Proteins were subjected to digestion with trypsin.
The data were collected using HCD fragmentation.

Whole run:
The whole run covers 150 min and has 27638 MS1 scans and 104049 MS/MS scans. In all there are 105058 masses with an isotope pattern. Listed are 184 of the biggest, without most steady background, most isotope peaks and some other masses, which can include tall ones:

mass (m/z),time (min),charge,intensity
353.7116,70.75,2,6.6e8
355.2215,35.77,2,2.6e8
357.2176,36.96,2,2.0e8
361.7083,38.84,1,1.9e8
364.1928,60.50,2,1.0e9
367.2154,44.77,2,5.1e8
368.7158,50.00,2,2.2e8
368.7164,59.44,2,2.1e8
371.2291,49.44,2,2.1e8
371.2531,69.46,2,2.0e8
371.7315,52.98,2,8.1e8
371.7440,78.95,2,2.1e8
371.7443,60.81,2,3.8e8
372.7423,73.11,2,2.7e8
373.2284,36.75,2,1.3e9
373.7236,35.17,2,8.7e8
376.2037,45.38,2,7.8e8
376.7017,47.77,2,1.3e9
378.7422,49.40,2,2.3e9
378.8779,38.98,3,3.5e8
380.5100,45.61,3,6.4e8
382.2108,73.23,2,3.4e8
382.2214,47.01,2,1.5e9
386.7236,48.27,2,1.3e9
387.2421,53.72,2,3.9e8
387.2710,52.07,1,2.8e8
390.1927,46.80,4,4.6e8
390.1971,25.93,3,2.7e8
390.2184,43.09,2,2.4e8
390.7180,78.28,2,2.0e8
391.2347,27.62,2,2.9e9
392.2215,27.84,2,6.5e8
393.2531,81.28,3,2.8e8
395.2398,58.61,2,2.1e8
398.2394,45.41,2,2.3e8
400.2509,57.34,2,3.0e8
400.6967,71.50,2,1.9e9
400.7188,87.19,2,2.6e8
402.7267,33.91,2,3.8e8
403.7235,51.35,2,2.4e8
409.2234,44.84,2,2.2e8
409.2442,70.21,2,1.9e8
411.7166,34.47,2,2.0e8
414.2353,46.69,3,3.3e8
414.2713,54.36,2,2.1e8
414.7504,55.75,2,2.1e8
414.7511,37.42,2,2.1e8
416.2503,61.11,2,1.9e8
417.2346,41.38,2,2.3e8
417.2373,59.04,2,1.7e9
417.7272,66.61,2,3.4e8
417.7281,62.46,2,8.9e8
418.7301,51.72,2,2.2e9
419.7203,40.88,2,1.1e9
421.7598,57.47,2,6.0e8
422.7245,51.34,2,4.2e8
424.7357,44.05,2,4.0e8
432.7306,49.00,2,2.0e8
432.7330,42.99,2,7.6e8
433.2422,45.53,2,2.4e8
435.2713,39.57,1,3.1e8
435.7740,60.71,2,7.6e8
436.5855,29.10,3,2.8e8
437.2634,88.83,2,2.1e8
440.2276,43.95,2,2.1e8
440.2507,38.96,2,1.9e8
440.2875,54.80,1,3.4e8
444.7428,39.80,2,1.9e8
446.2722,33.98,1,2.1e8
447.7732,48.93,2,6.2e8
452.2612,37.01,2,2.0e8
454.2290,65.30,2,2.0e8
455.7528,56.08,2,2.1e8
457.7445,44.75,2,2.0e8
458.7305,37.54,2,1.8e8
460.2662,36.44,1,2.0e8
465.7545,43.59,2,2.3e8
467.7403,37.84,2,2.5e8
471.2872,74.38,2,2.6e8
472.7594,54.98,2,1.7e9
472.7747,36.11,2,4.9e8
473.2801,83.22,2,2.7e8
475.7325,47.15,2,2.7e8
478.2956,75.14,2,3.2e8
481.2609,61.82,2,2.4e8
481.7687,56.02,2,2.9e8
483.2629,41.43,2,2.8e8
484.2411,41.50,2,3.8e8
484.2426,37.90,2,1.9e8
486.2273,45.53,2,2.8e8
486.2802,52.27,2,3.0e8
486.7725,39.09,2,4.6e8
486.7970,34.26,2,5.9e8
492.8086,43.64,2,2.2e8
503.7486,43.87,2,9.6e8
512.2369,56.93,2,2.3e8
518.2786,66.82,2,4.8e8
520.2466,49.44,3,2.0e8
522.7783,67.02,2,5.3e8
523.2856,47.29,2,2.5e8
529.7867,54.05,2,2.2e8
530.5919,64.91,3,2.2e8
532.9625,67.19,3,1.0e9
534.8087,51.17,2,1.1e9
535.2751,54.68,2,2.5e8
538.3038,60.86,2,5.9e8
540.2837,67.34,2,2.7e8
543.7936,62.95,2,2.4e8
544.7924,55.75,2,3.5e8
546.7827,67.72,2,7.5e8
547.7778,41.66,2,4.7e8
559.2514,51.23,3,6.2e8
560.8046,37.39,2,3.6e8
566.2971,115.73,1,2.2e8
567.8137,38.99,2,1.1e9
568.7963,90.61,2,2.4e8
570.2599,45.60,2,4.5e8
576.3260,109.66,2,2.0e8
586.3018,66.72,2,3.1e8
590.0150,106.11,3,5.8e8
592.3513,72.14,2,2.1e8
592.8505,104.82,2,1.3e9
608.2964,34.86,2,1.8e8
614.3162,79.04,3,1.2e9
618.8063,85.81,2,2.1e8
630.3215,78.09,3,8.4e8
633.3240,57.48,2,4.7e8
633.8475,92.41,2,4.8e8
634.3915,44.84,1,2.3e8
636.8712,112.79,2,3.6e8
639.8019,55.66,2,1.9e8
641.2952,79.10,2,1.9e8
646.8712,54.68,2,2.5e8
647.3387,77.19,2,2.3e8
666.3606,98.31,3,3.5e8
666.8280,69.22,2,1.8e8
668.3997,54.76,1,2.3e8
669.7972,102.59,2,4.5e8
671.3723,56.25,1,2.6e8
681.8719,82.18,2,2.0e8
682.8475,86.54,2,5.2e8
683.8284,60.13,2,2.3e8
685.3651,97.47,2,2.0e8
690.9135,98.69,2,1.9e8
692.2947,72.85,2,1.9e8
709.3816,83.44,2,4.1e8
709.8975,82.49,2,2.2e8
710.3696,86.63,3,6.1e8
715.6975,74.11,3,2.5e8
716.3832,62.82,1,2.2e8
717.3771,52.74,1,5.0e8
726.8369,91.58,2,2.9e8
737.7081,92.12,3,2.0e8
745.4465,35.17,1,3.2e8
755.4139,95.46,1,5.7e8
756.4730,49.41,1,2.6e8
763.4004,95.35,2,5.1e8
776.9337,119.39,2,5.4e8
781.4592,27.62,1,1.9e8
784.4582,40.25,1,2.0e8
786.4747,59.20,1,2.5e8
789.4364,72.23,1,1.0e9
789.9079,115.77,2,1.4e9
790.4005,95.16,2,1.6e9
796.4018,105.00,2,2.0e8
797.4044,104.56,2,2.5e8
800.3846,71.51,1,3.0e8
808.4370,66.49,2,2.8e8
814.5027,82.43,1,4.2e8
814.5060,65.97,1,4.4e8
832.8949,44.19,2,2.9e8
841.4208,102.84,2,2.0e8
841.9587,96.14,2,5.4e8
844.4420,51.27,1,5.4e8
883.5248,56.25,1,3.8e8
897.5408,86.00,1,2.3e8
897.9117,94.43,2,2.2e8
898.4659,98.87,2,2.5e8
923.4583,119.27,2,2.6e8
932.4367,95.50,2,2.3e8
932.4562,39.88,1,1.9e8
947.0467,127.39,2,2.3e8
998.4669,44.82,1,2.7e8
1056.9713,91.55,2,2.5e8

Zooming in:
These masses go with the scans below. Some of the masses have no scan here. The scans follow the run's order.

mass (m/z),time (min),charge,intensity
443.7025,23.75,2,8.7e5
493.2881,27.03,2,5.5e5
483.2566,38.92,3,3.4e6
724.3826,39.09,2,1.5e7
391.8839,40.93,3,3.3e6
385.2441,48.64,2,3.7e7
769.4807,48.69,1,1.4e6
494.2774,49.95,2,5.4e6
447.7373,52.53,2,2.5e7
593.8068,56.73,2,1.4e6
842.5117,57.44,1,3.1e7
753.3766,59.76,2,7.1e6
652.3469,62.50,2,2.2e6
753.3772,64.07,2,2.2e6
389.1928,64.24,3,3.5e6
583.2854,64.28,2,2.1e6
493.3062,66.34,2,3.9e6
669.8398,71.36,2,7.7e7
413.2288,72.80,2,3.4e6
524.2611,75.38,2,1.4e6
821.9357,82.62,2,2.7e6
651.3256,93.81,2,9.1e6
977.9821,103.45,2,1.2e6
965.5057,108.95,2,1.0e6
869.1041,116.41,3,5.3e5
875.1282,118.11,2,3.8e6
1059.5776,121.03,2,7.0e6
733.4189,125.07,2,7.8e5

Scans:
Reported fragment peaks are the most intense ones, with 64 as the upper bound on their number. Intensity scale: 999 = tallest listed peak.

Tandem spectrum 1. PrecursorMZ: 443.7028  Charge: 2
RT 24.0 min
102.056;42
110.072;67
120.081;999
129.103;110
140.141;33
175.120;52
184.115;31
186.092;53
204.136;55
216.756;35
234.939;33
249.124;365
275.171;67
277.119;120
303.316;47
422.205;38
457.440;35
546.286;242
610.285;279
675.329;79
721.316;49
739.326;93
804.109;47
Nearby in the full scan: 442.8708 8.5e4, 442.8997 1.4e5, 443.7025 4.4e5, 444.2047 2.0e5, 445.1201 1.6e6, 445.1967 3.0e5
Marked peaks: 204.136 (y2 +GK) | 275.171 (y3 +A) | 422.205 (y4 +M(+15.99)) | 610.285 (y6 +ST) | 739.326 (y7 +E) | 277.119 (b2 +FE) | 129.103 (y1-H2O) | 546.286 (y6-CH4SO) | 675.329 (y7-CH4SO) | 721.316 (y7-H2O) | 249.124 (a2) | 102.056 (immonium E) | 120.081 (immonium F)
Peptide: FESTM(+15.99)AGK
Reliability: very high

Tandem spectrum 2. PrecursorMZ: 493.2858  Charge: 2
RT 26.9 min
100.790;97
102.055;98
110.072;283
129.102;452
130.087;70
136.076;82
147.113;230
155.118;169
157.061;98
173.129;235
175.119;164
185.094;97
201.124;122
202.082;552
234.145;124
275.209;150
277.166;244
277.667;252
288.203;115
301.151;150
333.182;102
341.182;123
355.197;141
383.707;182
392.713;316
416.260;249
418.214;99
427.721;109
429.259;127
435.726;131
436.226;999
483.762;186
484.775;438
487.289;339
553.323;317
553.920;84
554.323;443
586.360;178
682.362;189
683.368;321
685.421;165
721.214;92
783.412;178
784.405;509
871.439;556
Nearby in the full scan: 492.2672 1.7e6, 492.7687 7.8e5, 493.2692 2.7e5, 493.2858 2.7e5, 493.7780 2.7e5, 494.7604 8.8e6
Marked peaks: 147.113 (y1 +K) | 275.209 (y2 +K) | 487.289 (y4 +PD) | 586.360 (y5 +V) | 685.421 (y6 +V) | 202.082 (b2 +SN) | 301.151 (b3 +V) | 129.102 (y1-H2O) | 130.087 (y1-NH3) | 484.775 (precursor-NH3++) | 341.182 (int PDK)
Peptide: SNVVVPDKK
Reliability: very high

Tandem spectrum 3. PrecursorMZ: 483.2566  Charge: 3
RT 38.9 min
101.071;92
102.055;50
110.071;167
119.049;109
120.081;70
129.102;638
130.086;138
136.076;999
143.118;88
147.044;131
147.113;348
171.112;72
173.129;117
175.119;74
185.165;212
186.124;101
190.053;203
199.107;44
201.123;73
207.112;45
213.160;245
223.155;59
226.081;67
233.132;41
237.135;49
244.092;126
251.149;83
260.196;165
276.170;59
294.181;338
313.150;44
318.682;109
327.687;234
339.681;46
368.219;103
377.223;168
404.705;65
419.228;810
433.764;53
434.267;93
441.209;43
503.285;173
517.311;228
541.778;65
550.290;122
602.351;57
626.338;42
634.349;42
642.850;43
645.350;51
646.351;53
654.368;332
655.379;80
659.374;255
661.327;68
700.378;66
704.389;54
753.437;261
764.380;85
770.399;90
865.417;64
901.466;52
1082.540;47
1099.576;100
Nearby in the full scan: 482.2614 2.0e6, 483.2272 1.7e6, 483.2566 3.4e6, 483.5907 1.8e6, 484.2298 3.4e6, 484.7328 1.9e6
Marked peaks: 147.113 (y1 +K) | 260.196 (y2 +L) | 503.285 (y4 +NE) | 602.351 (y5 +V) | 659.374 (y6 +G) | 901.466 (y8 +NQ) | 1099.576 (y10 +PT) | 550.290 (y10++) | 642.850 (y12++ +GK) | 661.327 (b6) | 129.102 (y1-H2O) | 130.086 (y1-NH3) | 770.399 (y7-NH3) | 1082.540 (y10-NH3) | 541.778 (y10-NH3++) | 313.150 (int PTN) | 441.209 (int PTNQ) | 101.071 (immonium Q) | 102.055 (immonium E) | 136.076 (immonium Y)
Peptide: YGKPTNQGVNELK
Reliability: very high

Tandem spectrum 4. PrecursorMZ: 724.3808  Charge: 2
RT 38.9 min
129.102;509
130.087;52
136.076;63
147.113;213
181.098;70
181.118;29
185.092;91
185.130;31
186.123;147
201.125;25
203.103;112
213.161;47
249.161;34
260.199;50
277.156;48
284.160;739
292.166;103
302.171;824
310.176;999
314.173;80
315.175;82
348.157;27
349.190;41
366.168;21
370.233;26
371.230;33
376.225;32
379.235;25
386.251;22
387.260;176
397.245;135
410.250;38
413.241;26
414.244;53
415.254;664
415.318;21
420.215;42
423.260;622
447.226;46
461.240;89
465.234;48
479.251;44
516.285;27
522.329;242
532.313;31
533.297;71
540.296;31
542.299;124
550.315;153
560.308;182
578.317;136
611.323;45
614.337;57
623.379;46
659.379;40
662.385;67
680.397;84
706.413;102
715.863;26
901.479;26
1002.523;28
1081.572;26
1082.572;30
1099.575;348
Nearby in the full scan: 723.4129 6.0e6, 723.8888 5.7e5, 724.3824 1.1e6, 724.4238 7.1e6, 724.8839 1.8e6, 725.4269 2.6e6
The same neutral mass as scan 3, at another charge and at about the same time. Shared peaks include that scan's y1, y2, y6, y8 and y10.
Marked peaks: 147.113 (y1 +K) | 260.199 (y2 +L) | 659.379 (y6) | 901.479 (y8 +NQ) | 1002.523 (y9 +T) | 1099.575 (y10 +P) | 614.337 (y11++ +K) | 349.190 (b3 +YGK) | 129.102 (y1-H2O) | 130.087 (y1-NH3) | 371.230 (y3-H2O) | 1081.572 (y10-H2O) | 715.863 (precursor-NH3++) | 136.076 (immonium Y) | 1082.572 (y10-H2O 13C)
Peptide: YGKPTNQGVNELK
Reliability: high

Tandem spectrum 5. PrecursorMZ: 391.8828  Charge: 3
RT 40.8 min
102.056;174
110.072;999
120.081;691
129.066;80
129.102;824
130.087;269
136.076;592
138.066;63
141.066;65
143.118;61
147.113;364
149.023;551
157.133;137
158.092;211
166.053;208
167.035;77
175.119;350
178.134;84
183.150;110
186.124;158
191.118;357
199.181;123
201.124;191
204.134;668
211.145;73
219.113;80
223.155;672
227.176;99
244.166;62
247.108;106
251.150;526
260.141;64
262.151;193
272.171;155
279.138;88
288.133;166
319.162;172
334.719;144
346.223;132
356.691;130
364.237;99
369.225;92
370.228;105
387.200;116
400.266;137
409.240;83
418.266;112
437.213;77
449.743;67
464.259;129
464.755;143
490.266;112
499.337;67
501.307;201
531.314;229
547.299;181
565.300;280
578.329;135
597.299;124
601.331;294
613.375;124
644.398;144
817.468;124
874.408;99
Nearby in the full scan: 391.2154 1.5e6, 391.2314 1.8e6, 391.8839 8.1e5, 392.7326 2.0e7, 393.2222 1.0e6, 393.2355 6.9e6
Marked peaks: 175.119 (y1 +R) | 272.171 (y2 +P) | 400.266 (y3 +K) | 499.337 (y4 +V) | 613.375 (y5 +N) | 817.468 (y7 +GF) | 409.240 (y7++) | 158.092 (y1-NH3) | 464.755 (y8-NH3++) | 201.124 (a2) | 102.056 (immonium E) | 120.081 (immonium F)
Peptide: VEQGFNVKPR
Reliability: high

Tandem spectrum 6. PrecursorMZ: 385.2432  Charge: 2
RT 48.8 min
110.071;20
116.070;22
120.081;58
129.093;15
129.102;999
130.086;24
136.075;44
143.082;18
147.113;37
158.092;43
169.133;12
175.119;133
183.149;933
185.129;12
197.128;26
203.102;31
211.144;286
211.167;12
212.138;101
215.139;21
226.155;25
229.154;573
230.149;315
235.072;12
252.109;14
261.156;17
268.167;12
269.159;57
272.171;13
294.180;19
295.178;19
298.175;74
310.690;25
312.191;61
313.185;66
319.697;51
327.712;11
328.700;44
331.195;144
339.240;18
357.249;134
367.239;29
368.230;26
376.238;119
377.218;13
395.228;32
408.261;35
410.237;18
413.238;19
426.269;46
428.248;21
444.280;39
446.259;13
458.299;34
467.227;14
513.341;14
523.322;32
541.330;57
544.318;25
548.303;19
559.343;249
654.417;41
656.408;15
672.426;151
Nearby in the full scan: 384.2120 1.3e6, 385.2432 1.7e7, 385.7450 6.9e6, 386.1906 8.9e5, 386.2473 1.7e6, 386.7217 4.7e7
Marked peaks: 229.154 (y2 +PL) | 357.249 (y3 +K) | 458.299 (y4 +T) | 559.343 (y5 +T) | 672.426 (y6 +L) | 211.144 (b2 +PL) | 312.191 (b3 +T) | 413.238 (b4 +T) | 541.330 (b5 +K) | 319.697 (b6++ +P) | 339.240 (y3-H2O) | 654.417 (y6-H2O) | 327.712 (y6-H2O++) | 294.180 (b3-H2O) | 395.228 (b4-H2O) | 523.322 (b5-H2O) | 310.690 (b6-H2O++) | 183.149 (a2) | 513.341 (a5) | 376.238 (precursor-H2O++) | 197.128 (int LT-H2O) | 203.102 (int TT) | 212.138 (int TK-H2O) | 215.139 (int LT) | 226.155 (int KP) | 230.149 (int TK) | 313.185 (int TTK-H2O) | 331.195 (int TTK) | 428.248 (int TTKP) | 444.280 (int LTTK)
Peptide: PLTTKPL
Reliability: very high

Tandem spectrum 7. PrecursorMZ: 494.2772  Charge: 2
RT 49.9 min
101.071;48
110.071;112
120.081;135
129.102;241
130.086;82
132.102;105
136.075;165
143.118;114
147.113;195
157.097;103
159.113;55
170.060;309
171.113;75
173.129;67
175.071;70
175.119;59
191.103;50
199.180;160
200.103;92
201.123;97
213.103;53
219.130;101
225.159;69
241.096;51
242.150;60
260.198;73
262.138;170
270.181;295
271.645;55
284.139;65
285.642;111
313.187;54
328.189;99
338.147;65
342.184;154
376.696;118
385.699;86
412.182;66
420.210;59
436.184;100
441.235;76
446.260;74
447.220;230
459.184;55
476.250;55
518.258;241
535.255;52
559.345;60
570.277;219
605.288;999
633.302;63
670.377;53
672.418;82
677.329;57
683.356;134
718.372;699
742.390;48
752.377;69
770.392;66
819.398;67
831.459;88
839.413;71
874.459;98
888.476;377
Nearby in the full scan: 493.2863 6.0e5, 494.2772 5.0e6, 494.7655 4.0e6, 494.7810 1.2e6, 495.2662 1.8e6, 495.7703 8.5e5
Marked peaks: 147.113 (y1 +K) | 262.138 (y2 +D) | 447.220 (y4 +GQ) | 518.258 (y5 +A) | 605.288 (y6 +S) | 718.372 (y7 +I) | 831.459 (y8 +I) | 888.476 (y9 +G) | 157.097 (b2 +VG) | 270.181 (b3 +I) | 130.086 (y1-NH3) | 129.102 (a2) | 143.118 (int GI-CO) | 171.113 (int GI) | 173.129 (int IS-CO) | 201.123 (int IS) | 101.071 (immonium Q)
Peptide: VGIISAGQDK
Reliability: very high

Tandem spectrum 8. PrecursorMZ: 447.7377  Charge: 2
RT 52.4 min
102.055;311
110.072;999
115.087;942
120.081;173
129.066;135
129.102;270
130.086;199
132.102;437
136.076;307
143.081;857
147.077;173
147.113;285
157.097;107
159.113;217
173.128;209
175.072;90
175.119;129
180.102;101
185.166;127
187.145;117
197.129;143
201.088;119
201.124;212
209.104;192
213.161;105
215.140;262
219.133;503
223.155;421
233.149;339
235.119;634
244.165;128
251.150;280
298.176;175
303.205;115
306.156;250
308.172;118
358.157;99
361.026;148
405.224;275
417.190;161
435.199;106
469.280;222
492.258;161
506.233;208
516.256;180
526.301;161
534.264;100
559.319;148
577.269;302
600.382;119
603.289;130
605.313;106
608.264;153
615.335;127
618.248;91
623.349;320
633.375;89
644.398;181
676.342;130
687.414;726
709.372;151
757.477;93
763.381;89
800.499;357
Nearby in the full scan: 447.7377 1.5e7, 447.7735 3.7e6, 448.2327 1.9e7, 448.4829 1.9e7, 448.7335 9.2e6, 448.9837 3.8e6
Marked peaks: 132.102 (y1 +L) | 219.133 (y2 +S) | 526.301 (y5 +HAV) | 623.349 (y6 +P) | 143.081 (b2 +AA) | 506.233 (b5 +EPH) | 577.269 (b6 +A) | 676.342 (b7 +V) | 763.381 (b8 +S) | 201.124 (y2-H2O) | 115.087 (a2) | 306.156 (int PHA) | 308.172 (int HAV) | 405.224 (int PHAV) | 435.199 (int AEPH) | 492.258 (int PHAVS) | 102.055 (immonium E) | 110.072 (immonium H)
Peptide: AAEPHAVSL
Reliability: very high

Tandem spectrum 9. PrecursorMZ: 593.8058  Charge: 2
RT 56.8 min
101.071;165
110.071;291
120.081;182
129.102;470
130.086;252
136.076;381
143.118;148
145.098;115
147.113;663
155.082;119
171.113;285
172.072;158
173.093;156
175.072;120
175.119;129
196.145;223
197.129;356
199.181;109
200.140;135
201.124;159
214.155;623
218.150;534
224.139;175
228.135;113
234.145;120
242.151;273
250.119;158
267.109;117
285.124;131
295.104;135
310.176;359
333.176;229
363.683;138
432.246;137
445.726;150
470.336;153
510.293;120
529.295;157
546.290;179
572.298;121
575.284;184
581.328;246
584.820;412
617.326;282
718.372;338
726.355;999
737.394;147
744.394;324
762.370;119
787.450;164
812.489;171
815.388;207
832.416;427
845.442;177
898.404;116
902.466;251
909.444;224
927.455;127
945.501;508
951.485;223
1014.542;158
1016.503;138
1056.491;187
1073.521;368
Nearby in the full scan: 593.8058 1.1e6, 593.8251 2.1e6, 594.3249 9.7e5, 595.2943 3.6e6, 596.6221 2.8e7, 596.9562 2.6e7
Marked peaks: 147.113 (y1 +K) | 310.176 (y2 +Y) | 510.293 (y4 +TV) | 581.328 (y5 +A) | 744.394 (y6 +Y) | 845.442 (y7 +T) | 902.466 (y8 +G) | 1016.503 (y9 +N) | 1073.521 (y10 +G) | 171.113 (b2 +LG) | 129.102 (y1-H2O) | 130.086 (y1-NH3) | 1056.491 (y10-NH3) | 143.118 (a2) | 136.076 (immonium Y)
Peptide: LGNGTYATVYK
Reliability: very high
Likely interfering peptide: QLLNTANVDAK, charge 2, m/z 593.82; its peaks: 218.150 (y2) | 242.151 (b2) | 333.176 (y3) | 432.246 (y4) | 546.290 (y5) | 617.326 (y6) | 718.372 (y7) | 832.416 (y8) | 945.501 (y9)

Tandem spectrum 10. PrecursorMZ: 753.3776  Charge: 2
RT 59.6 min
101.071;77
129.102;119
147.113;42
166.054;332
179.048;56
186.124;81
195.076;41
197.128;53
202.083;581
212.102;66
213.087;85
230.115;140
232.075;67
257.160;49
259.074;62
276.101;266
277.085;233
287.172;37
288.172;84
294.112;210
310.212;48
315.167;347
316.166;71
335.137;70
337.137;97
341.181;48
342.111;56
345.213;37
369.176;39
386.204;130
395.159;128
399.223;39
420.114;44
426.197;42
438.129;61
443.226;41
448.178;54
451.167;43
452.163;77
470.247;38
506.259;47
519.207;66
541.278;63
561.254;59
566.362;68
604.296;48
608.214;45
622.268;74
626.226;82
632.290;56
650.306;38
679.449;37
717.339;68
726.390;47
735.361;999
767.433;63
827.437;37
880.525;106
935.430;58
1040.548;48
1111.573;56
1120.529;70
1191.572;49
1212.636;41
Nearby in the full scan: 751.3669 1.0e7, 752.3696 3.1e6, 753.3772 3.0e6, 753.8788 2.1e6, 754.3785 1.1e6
Marked peaks: 166.054 (y1 +M(+15.99)) | 294.112 (y2 +Q) | 395.159 (y3 +T) | 626.226 (y5 +C(+57.02)A) | 935.430 (y8 +PVI) | 1120.529 (y10 +GK) | 1191.572 (y11 +A) | 202.083 (b2 +SN) | 315.167 (b3 +L) | 386.204 (b4 +A) | 443.226 (b5 +G) | 767.433 (b8 +KPV) | 880.525 (b9 +I) | 1040.548 (b10 +C(+57.02)) | 1111.573 (b11 +A) | 1212.636 (b12 +T) | 230.115 (y2-CH4SO) | 276.101 (y2-H2O) | 277.085 (y2-NH3) | 448.178 (y4-H2O) | 608.214 (y5-H2O) | 369.176 (b4-NH3) | 426.197 (b5-NH3) | 287.172 (a3) | 186.124 (int GK) | 197.128 (int PV) | 232.075 (int C(+57.02)A) | 257.160 (int AGK) | 310.212 (int PVI) | 541.278 (int PVIC(+57.02)A) | 101.071 (immonium Q)
Peptide: SNLAGKPVIC(+57.02)ATQM(+15.99)
Reliability: very high

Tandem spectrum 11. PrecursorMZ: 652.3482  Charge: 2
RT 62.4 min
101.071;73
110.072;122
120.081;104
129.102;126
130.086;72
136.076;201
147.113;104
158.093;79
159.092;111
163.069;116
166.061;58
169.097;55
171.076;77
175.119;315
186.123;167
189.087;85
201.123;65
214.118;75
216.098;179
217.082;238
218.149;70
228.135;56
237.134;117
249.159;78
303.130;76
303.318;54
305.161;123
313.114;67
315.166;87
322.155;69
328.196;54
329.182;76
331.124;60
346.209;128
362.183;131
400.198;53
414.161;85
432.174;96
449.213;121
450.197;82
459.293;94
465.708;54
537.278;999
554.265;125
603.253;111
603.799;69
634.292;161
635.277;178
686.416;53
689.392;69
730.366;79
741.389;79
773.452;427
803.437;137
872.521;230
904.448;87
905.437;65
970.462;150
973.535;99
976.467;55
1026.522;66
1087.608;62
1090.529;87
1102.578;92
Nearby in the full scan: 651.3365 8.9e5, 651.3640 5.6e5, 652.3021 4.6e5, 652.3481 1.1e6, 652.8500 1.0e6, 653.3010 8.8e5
Marked peaks: 147.113 (y1 +K) | 218.149 (y2 +A) | 346.209 (y3 +Q) | 459.293 (y4 +I) | 686.416 (y6 +NI) | 773.452 (y7 +S) | 872.521 (y8 +V) | 1087.608 (y10 +SQ) | 217.082 (b2 +TD) | 432.174 (b4 +SQ) | 129.102 (y1-H2O) | 130.086 (y1-NH3) | 201.123 (y2-NH3) | 328.196 (y3-H2O) | 329.182 (y3-NH3) | 414.161 (b4-H2O) | 189.087 (a2) | 313.114 (int DSQ-H2O) | 315.166 (int SQV) | 331.124 (int DSQ) | 101.071 (immonium Q)
Peptide: TDSQVSNIIQAK
Reliability: very high

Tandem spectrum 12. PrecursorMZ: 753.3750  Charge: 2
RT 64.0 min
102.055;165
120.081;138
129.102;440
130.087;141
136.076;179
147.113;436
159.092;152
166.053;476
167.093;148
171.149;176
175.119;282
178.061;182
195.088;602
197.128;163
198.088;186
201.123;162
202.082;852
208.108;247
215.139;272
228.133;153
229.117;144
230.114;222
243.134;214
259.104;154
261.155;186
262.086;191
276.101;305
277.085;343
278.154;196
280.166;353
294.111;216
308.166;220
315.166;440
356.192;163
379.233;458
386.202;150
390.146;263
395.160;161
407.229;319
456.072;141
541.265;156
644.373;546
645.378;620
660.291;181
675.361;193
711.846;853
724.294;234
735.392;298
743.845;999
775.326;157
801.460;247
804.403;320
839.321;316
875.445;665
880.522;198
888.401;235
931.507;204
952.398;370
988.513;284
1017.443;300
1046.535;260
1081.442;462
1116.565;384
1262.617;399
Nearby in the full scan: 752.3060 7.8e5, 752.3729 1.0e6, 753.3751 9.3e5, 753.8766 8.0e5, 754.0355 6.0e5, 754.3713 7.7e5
Same precursor as scan 10, but 4 min later. Shared peaks include scan 10's b2, b3, b4, b9, y1, y2 and y3.
Marked peaks: 166.053 (y1 +M(+15.99)) | 294.111 (y2 +Q) | 395.160 (y3 +T) | 202.082 (b2 +SN) | 315.166 (b3 +L) | 386.202 (b4 +A) | 880.522 (b9) | 102.055 (y1-CH4SO) | 230.114 (y2-CH4SO) | 276.101 (y2-H2O) | 277.085 (y2-NH3)
Peptide: SNLAGKPVIC(+57.02)ATQM(+15.99)
Reliability: high

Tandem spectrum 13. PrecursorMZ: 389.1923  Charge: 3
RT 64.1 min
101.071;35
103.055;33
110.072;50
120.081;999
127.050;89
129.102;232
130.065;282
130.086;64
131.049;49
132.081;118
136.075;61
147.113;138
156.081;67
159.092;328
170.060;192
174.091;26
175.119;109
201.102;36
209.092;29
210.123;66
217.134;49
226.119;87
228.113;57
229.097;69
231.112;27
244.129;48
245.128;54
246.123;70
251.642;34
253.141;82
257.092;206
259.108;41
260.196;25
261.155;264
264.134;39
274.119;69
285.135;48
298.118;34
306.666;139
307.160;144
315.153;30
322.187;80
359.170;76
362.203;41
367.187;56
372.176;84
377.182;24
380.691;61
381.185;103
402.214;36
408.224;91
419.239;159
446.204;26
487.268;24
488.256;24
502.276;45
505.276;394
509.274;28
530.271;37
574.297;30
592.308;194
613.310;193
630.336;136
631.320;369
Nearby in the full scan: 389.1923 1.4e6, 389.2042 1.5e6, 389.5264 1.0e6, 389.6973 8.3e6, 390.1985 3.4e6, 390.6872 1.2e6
Marked peaks: 147.113 (y1 +K) | 261.155 (y2 +N) | 362.203 (y3 +T) | 509.274 (y4 +F) | 229.097 (b4++) | 129.102 (y1-H2O) | 130.086 (y1-NH3) | 244.129 (y2-NH3) | 488.256 (y8-H2O++) | 110.072 (immonium H) | 120.081 (immonium F)
Peptide: GDFHSIFTNK
Reliability: very high

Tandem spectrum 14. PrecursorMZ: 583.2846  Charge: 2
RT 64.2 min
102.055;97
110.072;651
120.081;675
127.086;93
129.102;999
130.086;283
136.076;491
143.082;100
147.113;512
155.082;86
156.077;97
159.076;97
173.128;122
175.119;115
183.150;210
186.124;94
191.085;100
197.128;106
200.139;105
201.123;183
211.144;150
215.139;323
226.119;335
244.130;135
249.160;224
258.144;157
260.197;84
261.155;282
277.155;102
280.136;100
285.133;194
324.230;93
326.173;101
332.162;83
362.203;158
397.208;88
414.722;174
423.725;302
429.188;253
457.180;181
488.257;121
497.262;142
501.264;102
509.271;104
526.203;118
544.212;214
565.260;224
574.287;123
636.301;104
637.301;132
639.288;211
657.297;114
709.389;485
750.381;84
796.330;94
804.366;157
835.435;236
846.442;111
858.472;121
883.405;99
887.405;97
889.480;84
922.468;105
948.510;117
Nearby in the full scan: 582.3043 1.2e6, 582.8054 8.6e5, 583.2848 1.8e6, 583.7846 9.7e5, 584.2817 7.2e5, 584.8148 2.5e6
Same neutral mass as scan 13, at another charge and at about the same time. Recurring here: scan 13's y1, y2, y3 and y4.
Marked peaks: 147.113 (y1 +K) | 261.155 (y2 +N) | 362.203 (y3 +T) | 509.271 (y4 +F) | 709.389 (y6 +SI) | 846.442 (y7 +H) | 423.725 (y7++) | 497.262 (y8++ +F) | 457.180 (b4) | 544.212 (b5 +S) | 657.297 (b6 +I) | 804.366 (b7 +F) | 129.102 (y1-H2O) | 130.086 (y1-NH3) | 244.130 (y2-NH3) | 414.722 (y7-H2O++) | 488.257 (y8-H2O++) | 526.203 (b5-H2O) | 639.288 (b6-H2O) | 887.405 (b8-H2O) | 429.188 (a4) | 574.287 (precursor-H2O++) | 173.128 (int SI-CO) | 201.123 (int SI) | 285.133 (int FH) | 110.072 (immonium H) | 120.081 (immonium F)
Peptide: GDFHSIFTNK
Reliability: very high

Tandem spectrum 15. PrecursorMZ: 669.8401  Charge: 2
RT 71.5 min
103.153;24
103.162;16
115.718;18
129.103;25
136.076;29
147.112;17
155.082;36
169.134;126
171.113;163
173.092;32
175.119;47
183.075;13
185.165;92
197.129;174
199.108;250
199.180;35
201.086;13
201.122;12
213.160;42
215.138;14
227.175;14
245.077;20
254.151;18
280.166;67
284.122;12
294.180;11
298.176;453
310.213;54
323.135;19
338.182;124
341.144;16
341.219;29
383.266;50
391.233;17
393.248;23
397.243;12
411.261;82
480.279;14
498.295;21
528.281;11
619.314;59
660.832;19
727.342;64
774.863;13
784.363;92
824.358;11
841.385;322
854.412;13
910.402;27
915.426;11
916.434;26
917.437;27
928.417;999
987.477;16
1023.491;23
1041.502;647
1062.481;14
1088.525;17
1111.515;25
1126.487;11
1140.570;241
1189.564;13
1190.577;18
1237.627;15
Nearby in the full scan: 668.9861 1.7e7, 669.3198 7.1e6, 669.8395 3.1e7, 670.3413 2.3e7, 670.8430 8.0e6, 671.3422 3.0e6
Marked peaks: 147.112 (y1 +K) | 841.385 (y7) | 928.417 (y8 +S) | 1041.502 (y9 +L) | 201.122 (b2 +IS) | 298.176 (b3 +P) | 411.261 (b4 +L) | 498.295 (b5 +S) | 129.103 (y1-H2O) | 824.358 (y7-NH3) | 910.402 (y8-H2O) | 1023.491 (y9-H2O) | 280.166 (b3-H2O) | 393.248 (b4-H2O) | 480.279 (b5-H2O) | 383.266 (a4) | 660.832 (precursor-H2O++)
Peptide: ISPLSM(+15.99)EPHSPK
Reliability: low

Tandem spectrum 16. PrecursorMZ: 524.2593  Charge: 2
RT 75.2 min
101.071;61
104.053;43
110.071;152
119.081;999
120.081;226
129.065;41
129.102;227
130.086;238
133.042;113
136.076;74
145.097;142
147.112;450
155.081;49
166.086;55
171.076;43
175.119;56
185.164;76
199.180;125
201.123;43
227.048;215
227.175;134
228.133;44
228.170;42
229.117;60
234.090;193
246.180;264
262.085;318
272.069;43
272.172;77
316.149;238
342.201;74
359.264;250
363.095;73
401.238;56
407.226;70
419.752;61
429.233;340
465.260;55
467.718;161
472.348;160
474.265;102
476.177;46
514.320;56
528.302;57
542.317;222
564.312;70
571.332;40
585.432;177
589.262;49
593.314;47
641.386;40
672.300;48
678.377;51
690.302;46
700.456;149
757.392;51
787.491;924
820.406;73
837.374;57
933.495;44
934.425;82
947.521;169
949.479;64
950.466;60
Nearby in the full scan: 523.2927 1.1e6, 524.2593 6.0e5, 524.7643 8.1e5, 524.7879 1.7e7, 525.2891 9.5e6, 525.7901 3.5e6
Marked peaks: 147.112 (y1 +K) | 407.226 (y3 +PY) | 593.314 (y4 +W) | 837.374 (y6 +ED) | 934.425 (y7 +P) | 467.718 (y7++) | 129.102 (y1-H2O) | 130.086 (y1-NH3) | 136.076 (immonium Y)
Peptide: IPEDWPYK
Reliability: high

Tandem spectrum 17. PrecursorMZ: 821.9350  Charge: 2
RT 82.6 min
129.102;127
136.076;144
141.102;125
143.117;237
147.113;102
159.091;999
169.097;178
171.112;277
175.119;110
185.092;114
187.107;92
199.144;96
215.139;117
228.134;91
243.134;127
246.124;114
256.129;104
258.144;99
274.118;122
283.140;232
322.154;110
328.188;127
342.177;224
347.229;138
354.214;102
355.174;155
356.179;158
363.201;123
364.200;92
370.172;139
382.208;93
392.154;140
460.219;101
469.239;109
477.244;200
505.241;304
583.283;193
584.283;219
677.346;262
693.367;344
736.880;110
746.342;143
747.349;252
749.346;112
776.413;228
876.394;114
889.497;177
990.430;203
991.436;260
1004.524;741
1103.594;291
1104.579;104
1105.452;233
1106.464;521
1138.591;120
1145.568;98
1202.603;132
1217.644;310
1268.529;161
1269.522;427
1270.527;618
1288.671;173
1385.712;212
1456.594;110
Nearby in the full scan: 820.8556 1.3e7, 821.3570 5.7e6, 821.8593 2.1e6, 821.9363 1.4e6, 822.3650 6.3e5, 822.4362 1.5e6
Marked peaks: 147.113 (y1 +K) | 347.229 (y3 +SL) | 677.346 (y6 +NSE) | 776.413 (y7 +V) | 889.497 (y8 +L) | 1004.524 (y9 +D) | 1103.594 (y10 +V) | 1217.644 (y11 +N) | 1288.671 (y12 +A) | 1385.712 (y13 +P) | 693.367 (y13++) | 736.880 (y14++ +S) | 171.112 (b2 +AV) | 258.144 (b3 +S) | 129.102 (y1-H2O) | 143.117 (a2) | 256.129 (int SPA) | 283.140 (int PAN) | 328.188 (int VDL) | 370.172 (int SPAN) | 382.208 (int PANV)
Peptide: AVSPANVDLVNSESLK
Reliability: very high

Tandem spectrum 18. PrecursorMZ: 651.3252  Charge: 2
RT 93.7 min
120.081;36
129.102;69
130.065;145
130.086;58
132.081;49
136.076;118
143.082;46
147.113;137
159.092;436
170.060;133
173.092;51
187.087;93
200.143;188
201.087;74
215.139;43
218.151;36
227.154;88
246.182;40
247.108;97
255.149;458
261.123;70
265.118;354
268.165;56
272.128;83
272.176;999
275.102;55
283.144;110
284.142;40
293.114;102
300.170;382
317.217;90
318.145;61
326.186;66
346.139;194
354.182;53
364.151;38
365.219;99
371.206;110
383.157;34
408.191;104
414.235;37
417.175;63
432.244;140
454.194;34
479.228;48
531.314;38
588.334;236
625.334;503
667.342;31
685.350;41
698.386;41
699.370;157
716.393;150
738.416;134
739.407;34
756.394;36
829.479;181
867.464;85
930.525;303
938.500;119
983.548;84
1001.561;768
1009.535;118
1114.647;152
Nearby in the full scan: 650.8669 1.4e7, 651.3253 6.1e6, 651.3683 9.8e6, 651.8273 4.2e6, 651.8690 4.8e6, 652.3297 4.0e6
Marked peaks: 147.113 (y1 +K) | 218.151 (y2 +A) | 365.219 (y3 +F) | 625.334 (y5 +PY) | 738.416 (y6 +I) | 867.464 (y7 +E) | 938.500 (y8 +A) | 1009.535 (y9 +A) | 293.114 (b2 +EY) | 364.151 (b3 +A) | 129.102 (y1-H2O) | 130.086 (y1-NH3) | 275.102 (b2-H2O) | 346.139 (b3-H2O) | 417.175 (b4-H2O) | 265.118 (a2) | 408.191 (int PYF) | 479.228 (int PYFA) | 120.081 (immonium F) | 136.076 (immonium Y)
Peptide: EYAAEIPYFAK
Reliability: very high

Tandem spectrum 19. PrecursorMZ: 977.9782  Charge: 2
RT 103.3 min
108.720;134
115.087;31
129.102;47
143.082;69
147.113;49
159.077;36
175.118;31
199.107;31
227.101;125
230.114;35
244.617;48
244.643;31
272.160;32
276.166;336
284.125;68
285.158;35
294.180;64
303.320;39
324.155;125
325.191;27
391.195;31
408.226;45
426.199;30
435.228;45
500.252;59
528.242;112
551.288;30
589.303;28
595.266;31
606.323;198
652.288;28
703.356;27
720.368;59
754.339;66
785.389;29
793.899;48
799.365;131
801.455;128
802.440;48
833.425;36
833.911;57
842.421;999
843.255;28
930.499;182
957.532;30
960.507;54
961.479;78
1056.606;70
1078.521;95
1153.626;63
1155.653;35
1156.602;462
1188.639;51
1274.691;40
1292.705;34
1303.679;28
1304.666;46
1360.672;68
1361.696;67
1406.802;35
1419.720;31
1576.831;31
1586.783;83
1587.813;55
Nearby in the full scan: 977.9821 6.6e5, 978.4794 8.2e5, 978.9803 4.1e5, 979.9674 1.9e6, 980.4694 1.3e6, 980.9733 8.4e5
Marked peaks: 147.113 (y1 +K) | 294.180 (y2 +F) | 408.226 (y3 +N) | 606.323 (y5 +PT) | 720.368 (y6 +N) | 930.499 (y8 +PL) | 1156.602 (y10 +PE) | 1303.679 (y11 +F) | 1360.672 (y12 +G) | 1586.783 (y14 +PE) | 793.899 (y14++) | 842.421 (y15++ +P) | 143.082 (b2 +AA) | 595.266 (b6) | 652.288 (b7 +G) | 799.365 (b8 +F) | 129.102 (y1-H2O) | 391.195 (y3-NH3) | 589.303 (y5-NH3) | 785.389 (y14-NH3++) | 833.425 (y15-H2O++) | 833.911 (y15-NH3++) | 115.087 (a2) | 199.107 (int PT) | 227.101 (int EP) | 284.125 (int PEG) | 324.155 (int EPP) | 528.242 (int PPEGF)
Peptide: AAEPPEGFPEPLNPTNFK
Reliability: very high

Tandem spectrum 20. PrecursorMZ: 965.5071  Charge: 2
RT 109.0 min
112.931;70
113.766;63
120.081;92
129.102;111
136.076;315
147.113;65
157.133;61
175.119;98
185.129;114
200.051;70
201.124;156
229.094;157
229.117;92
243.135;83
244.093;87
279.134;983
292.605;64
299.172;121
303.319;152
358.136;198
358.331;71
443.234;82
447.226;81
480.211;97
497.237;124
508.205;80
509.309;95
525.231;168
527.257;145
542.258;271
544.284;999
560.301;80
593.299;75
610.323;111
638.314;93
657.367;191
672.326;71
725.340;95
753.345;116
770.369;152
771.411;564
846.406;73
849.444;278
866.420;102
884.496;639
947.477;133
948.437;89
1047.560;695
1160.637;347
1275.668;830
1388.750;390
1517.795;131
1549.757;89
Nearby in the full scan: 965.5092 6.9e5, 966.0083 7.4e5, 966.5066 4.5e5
Marked peaks: 175.119 (y1 +R) | 447.226 (y4 +SAN) | 544.284 (y5 +P) | 657.367 (y6 +L) | 771.411 (y7 +N) | 884.496 (y8 +I) | 1047.560 (y9 +Y) | 1160.637 (y10 +L) | 1275.668 (y11 +D) | 1388.750 (y12 +I) | 1517.795 (y13 +E) | 185.129 (b2 +LA) | 299.172 (b3 +N) | 542.258 (b5 +NE) | 770.369 (b7 +ID) | 527.257 (y5-NH3) | 525.231 (b5-NH3) | 638.314 (b6-NH3) | 753.345 (b7-NH3) | 866.420 (b8-NH3) | 157.133 (a2) | 201.124 (int ID-CO) | 229.094 (int NN) | 229.117 (int ID) | 243.135 (int EI) | 244.093 (int NE) | 358.136 (int NNE) | 136.076 (immonium Y)
Peptide: LANNEIDLYINLPSANR
Reliability: very high

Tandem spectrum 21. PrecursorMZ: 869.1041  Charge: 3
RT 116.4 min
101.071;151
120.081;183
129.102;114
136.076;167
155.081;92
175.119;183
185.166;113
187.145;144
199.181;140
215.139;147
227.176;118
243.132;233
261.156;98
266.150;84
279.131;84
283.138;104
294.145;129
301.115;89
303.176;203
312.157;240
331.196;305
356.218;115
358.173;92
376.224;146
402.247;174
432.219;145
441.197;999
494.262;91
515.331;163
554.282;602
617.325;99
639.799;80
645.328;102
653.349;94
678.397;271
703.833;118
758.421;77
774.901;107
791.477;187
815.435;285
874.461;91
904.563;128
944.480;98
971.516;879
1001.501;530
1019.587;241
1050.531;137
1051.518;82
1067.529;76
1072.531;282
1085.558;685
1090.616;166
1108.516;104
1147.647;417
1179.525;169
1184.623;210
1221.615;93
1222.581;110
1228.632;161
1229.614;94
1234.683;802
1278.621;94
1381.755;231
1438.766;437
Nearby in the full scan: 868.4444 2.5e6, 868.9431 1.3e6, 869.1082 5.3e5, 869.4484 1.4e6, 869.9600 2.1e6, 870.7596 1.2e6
Marked peaks: 175.119 (y1 +R) | 303.176 (y2 +Q) | 432.219 (y3 +E) | 266.150 (y4++ +V) | 645.328 (y5 +N) | 758.421 (y6 +L) | 815.435 (y7 +G) | 944.480 (y8 +E) | 1001.501 (y9 +G) | 1072.531 (y10 +A) | 1228.632 (y12 +GV) | 227.176 (b2 +IL) | 356.218 (b3 +E) | 1108.516 (b9) | 1179.525 (b10 +A) | 1278.621 (b11 +V) | 1051.518 (y20-NH3++) | 199.181 (a2) | 101.071 (immonium Q) | 136.076 (immonium Y)
Peptide: ILEMQQYSDAVVGVAGEGLNVEQR
Reliability: very high

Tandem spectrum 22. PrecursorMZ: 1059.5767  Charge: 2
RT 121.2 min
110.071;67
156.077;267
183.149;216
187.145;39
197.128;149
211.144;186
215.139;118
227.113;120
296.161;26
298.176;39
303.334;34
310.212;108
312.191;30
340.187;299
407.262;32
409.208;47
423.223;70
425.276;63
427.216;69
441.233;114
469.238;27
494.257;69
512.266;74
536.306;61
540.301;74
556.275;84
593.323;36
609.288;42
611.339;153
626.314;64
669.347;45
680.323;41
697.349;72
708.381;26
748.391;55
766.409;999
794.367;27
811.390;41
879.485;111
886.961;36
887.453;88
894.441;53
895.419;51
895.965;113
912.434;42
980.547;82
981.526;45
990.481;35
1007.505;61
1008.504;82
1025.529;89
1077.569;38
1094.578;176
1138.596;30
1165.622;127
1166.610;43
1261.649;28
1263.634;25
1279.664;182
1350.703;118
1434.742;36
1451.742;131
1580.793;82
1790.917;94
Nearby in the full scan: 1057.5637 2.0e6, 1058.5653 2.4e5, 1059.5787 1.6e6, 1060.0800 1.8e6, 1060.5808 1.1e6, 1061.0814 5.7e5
Marked peaks: -
Peptide: unknown

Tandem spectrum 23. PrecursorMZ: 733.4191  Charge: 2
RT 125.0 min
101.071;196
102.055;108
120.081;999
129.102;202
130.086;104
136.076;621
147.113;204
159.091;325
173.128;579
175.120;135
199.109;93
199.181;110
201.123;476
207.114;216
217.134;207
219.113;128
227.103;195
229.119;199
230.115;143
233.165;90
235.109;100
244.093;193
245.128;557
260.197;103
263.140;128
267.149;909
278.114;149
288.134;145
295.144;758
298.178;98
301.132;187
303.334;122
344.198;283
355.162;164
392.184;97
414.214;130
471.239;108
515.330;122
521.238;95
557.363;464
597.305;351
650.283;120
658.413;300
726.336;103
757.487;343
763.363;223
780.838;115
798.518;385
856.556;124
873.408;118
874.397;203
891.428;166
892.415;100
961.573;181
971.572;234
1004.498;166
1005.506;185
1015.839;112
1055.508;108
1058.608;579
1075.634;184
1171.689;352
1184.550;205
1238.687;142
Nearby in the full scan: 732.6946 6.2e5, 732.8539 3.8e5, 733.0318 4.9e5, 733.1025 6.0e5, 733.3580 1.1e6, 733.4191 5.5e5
Marked peaks: 147.113 (y1 +K) | 260.197 (y2 +I) | 557.363 (y5 +PSL) | 658.413 (y6 +T) | 757.487 (y7 +V) | 856.556 (y8 +V) | 971.572 (y9 +D) | 1058.608 (y10 +S) | 1171.689 (y11 +L) | 295.144 (b2 +FF) | 129.102 (y1-H2O) | 130.086 (y1-NH3) | 267.149 (a2) | 298.178 (int VTP) | 120.081 (immonium F)
Peptide: FFLSDVVTPSLIK
Reliability: very high
Likely interfering peptide: DIYNYGLIILNR, charge 2, m/z 733.91; its peaks: 175.120 (y1) | 229.119 (b2) | 392.184 (b3) | 515.330 (y4) | 798.518 (y7) | 1238.687 (y10)

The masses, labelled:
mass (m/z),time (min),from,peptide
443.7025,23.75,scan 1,FESTM(+15.99)AGK
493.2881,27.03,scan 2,SNVVVPDKK
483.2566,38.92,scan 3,YGKPTNQGVNELK
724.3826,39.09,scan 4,YGKPTNQGVNELK
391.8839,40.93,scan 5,VEQGFNVKPR
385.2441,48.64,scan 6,PLTTKPL
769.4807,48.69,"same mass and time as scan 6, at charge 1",PLTTKPL
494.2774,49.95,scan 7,VGIISAGQDK
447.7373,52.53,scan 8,AAEPHAVSL
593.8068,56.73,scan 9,LGNGTYATVYK
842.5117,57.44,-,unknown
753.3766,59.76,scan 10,SNLAGKPVIC(+57.02)ATQM(+15.99)
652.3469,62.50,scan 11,TDSQVSNIIQAK
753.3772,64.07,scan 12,SNLAGKPVIC(+57.02)ATQM(+15.99)
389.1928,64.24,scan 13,GDFHSIFTNK
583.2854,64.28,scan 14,GDFHSIFTNK
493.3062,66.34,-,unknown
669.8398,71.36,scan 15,ISPLSM(+15.99)EPHSPK (uncertain)
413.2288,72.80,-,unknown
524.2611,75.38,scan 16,IPEDWPYK
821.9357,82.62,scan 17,AVSPANVDLVNSESLK
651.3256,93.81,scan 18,EYAAEIPYFAK
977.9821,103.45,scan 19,AAEPPEGFPEPLNPTNFK
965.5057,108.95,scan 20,LANNEIDLYINLPSANR
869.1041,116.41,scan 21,ILEMQQYSDAVVGVAGEGLNVEQR
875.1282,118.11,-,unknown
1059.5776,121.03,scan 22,unknown
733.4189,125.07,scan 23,FFLSDVVTPSLIK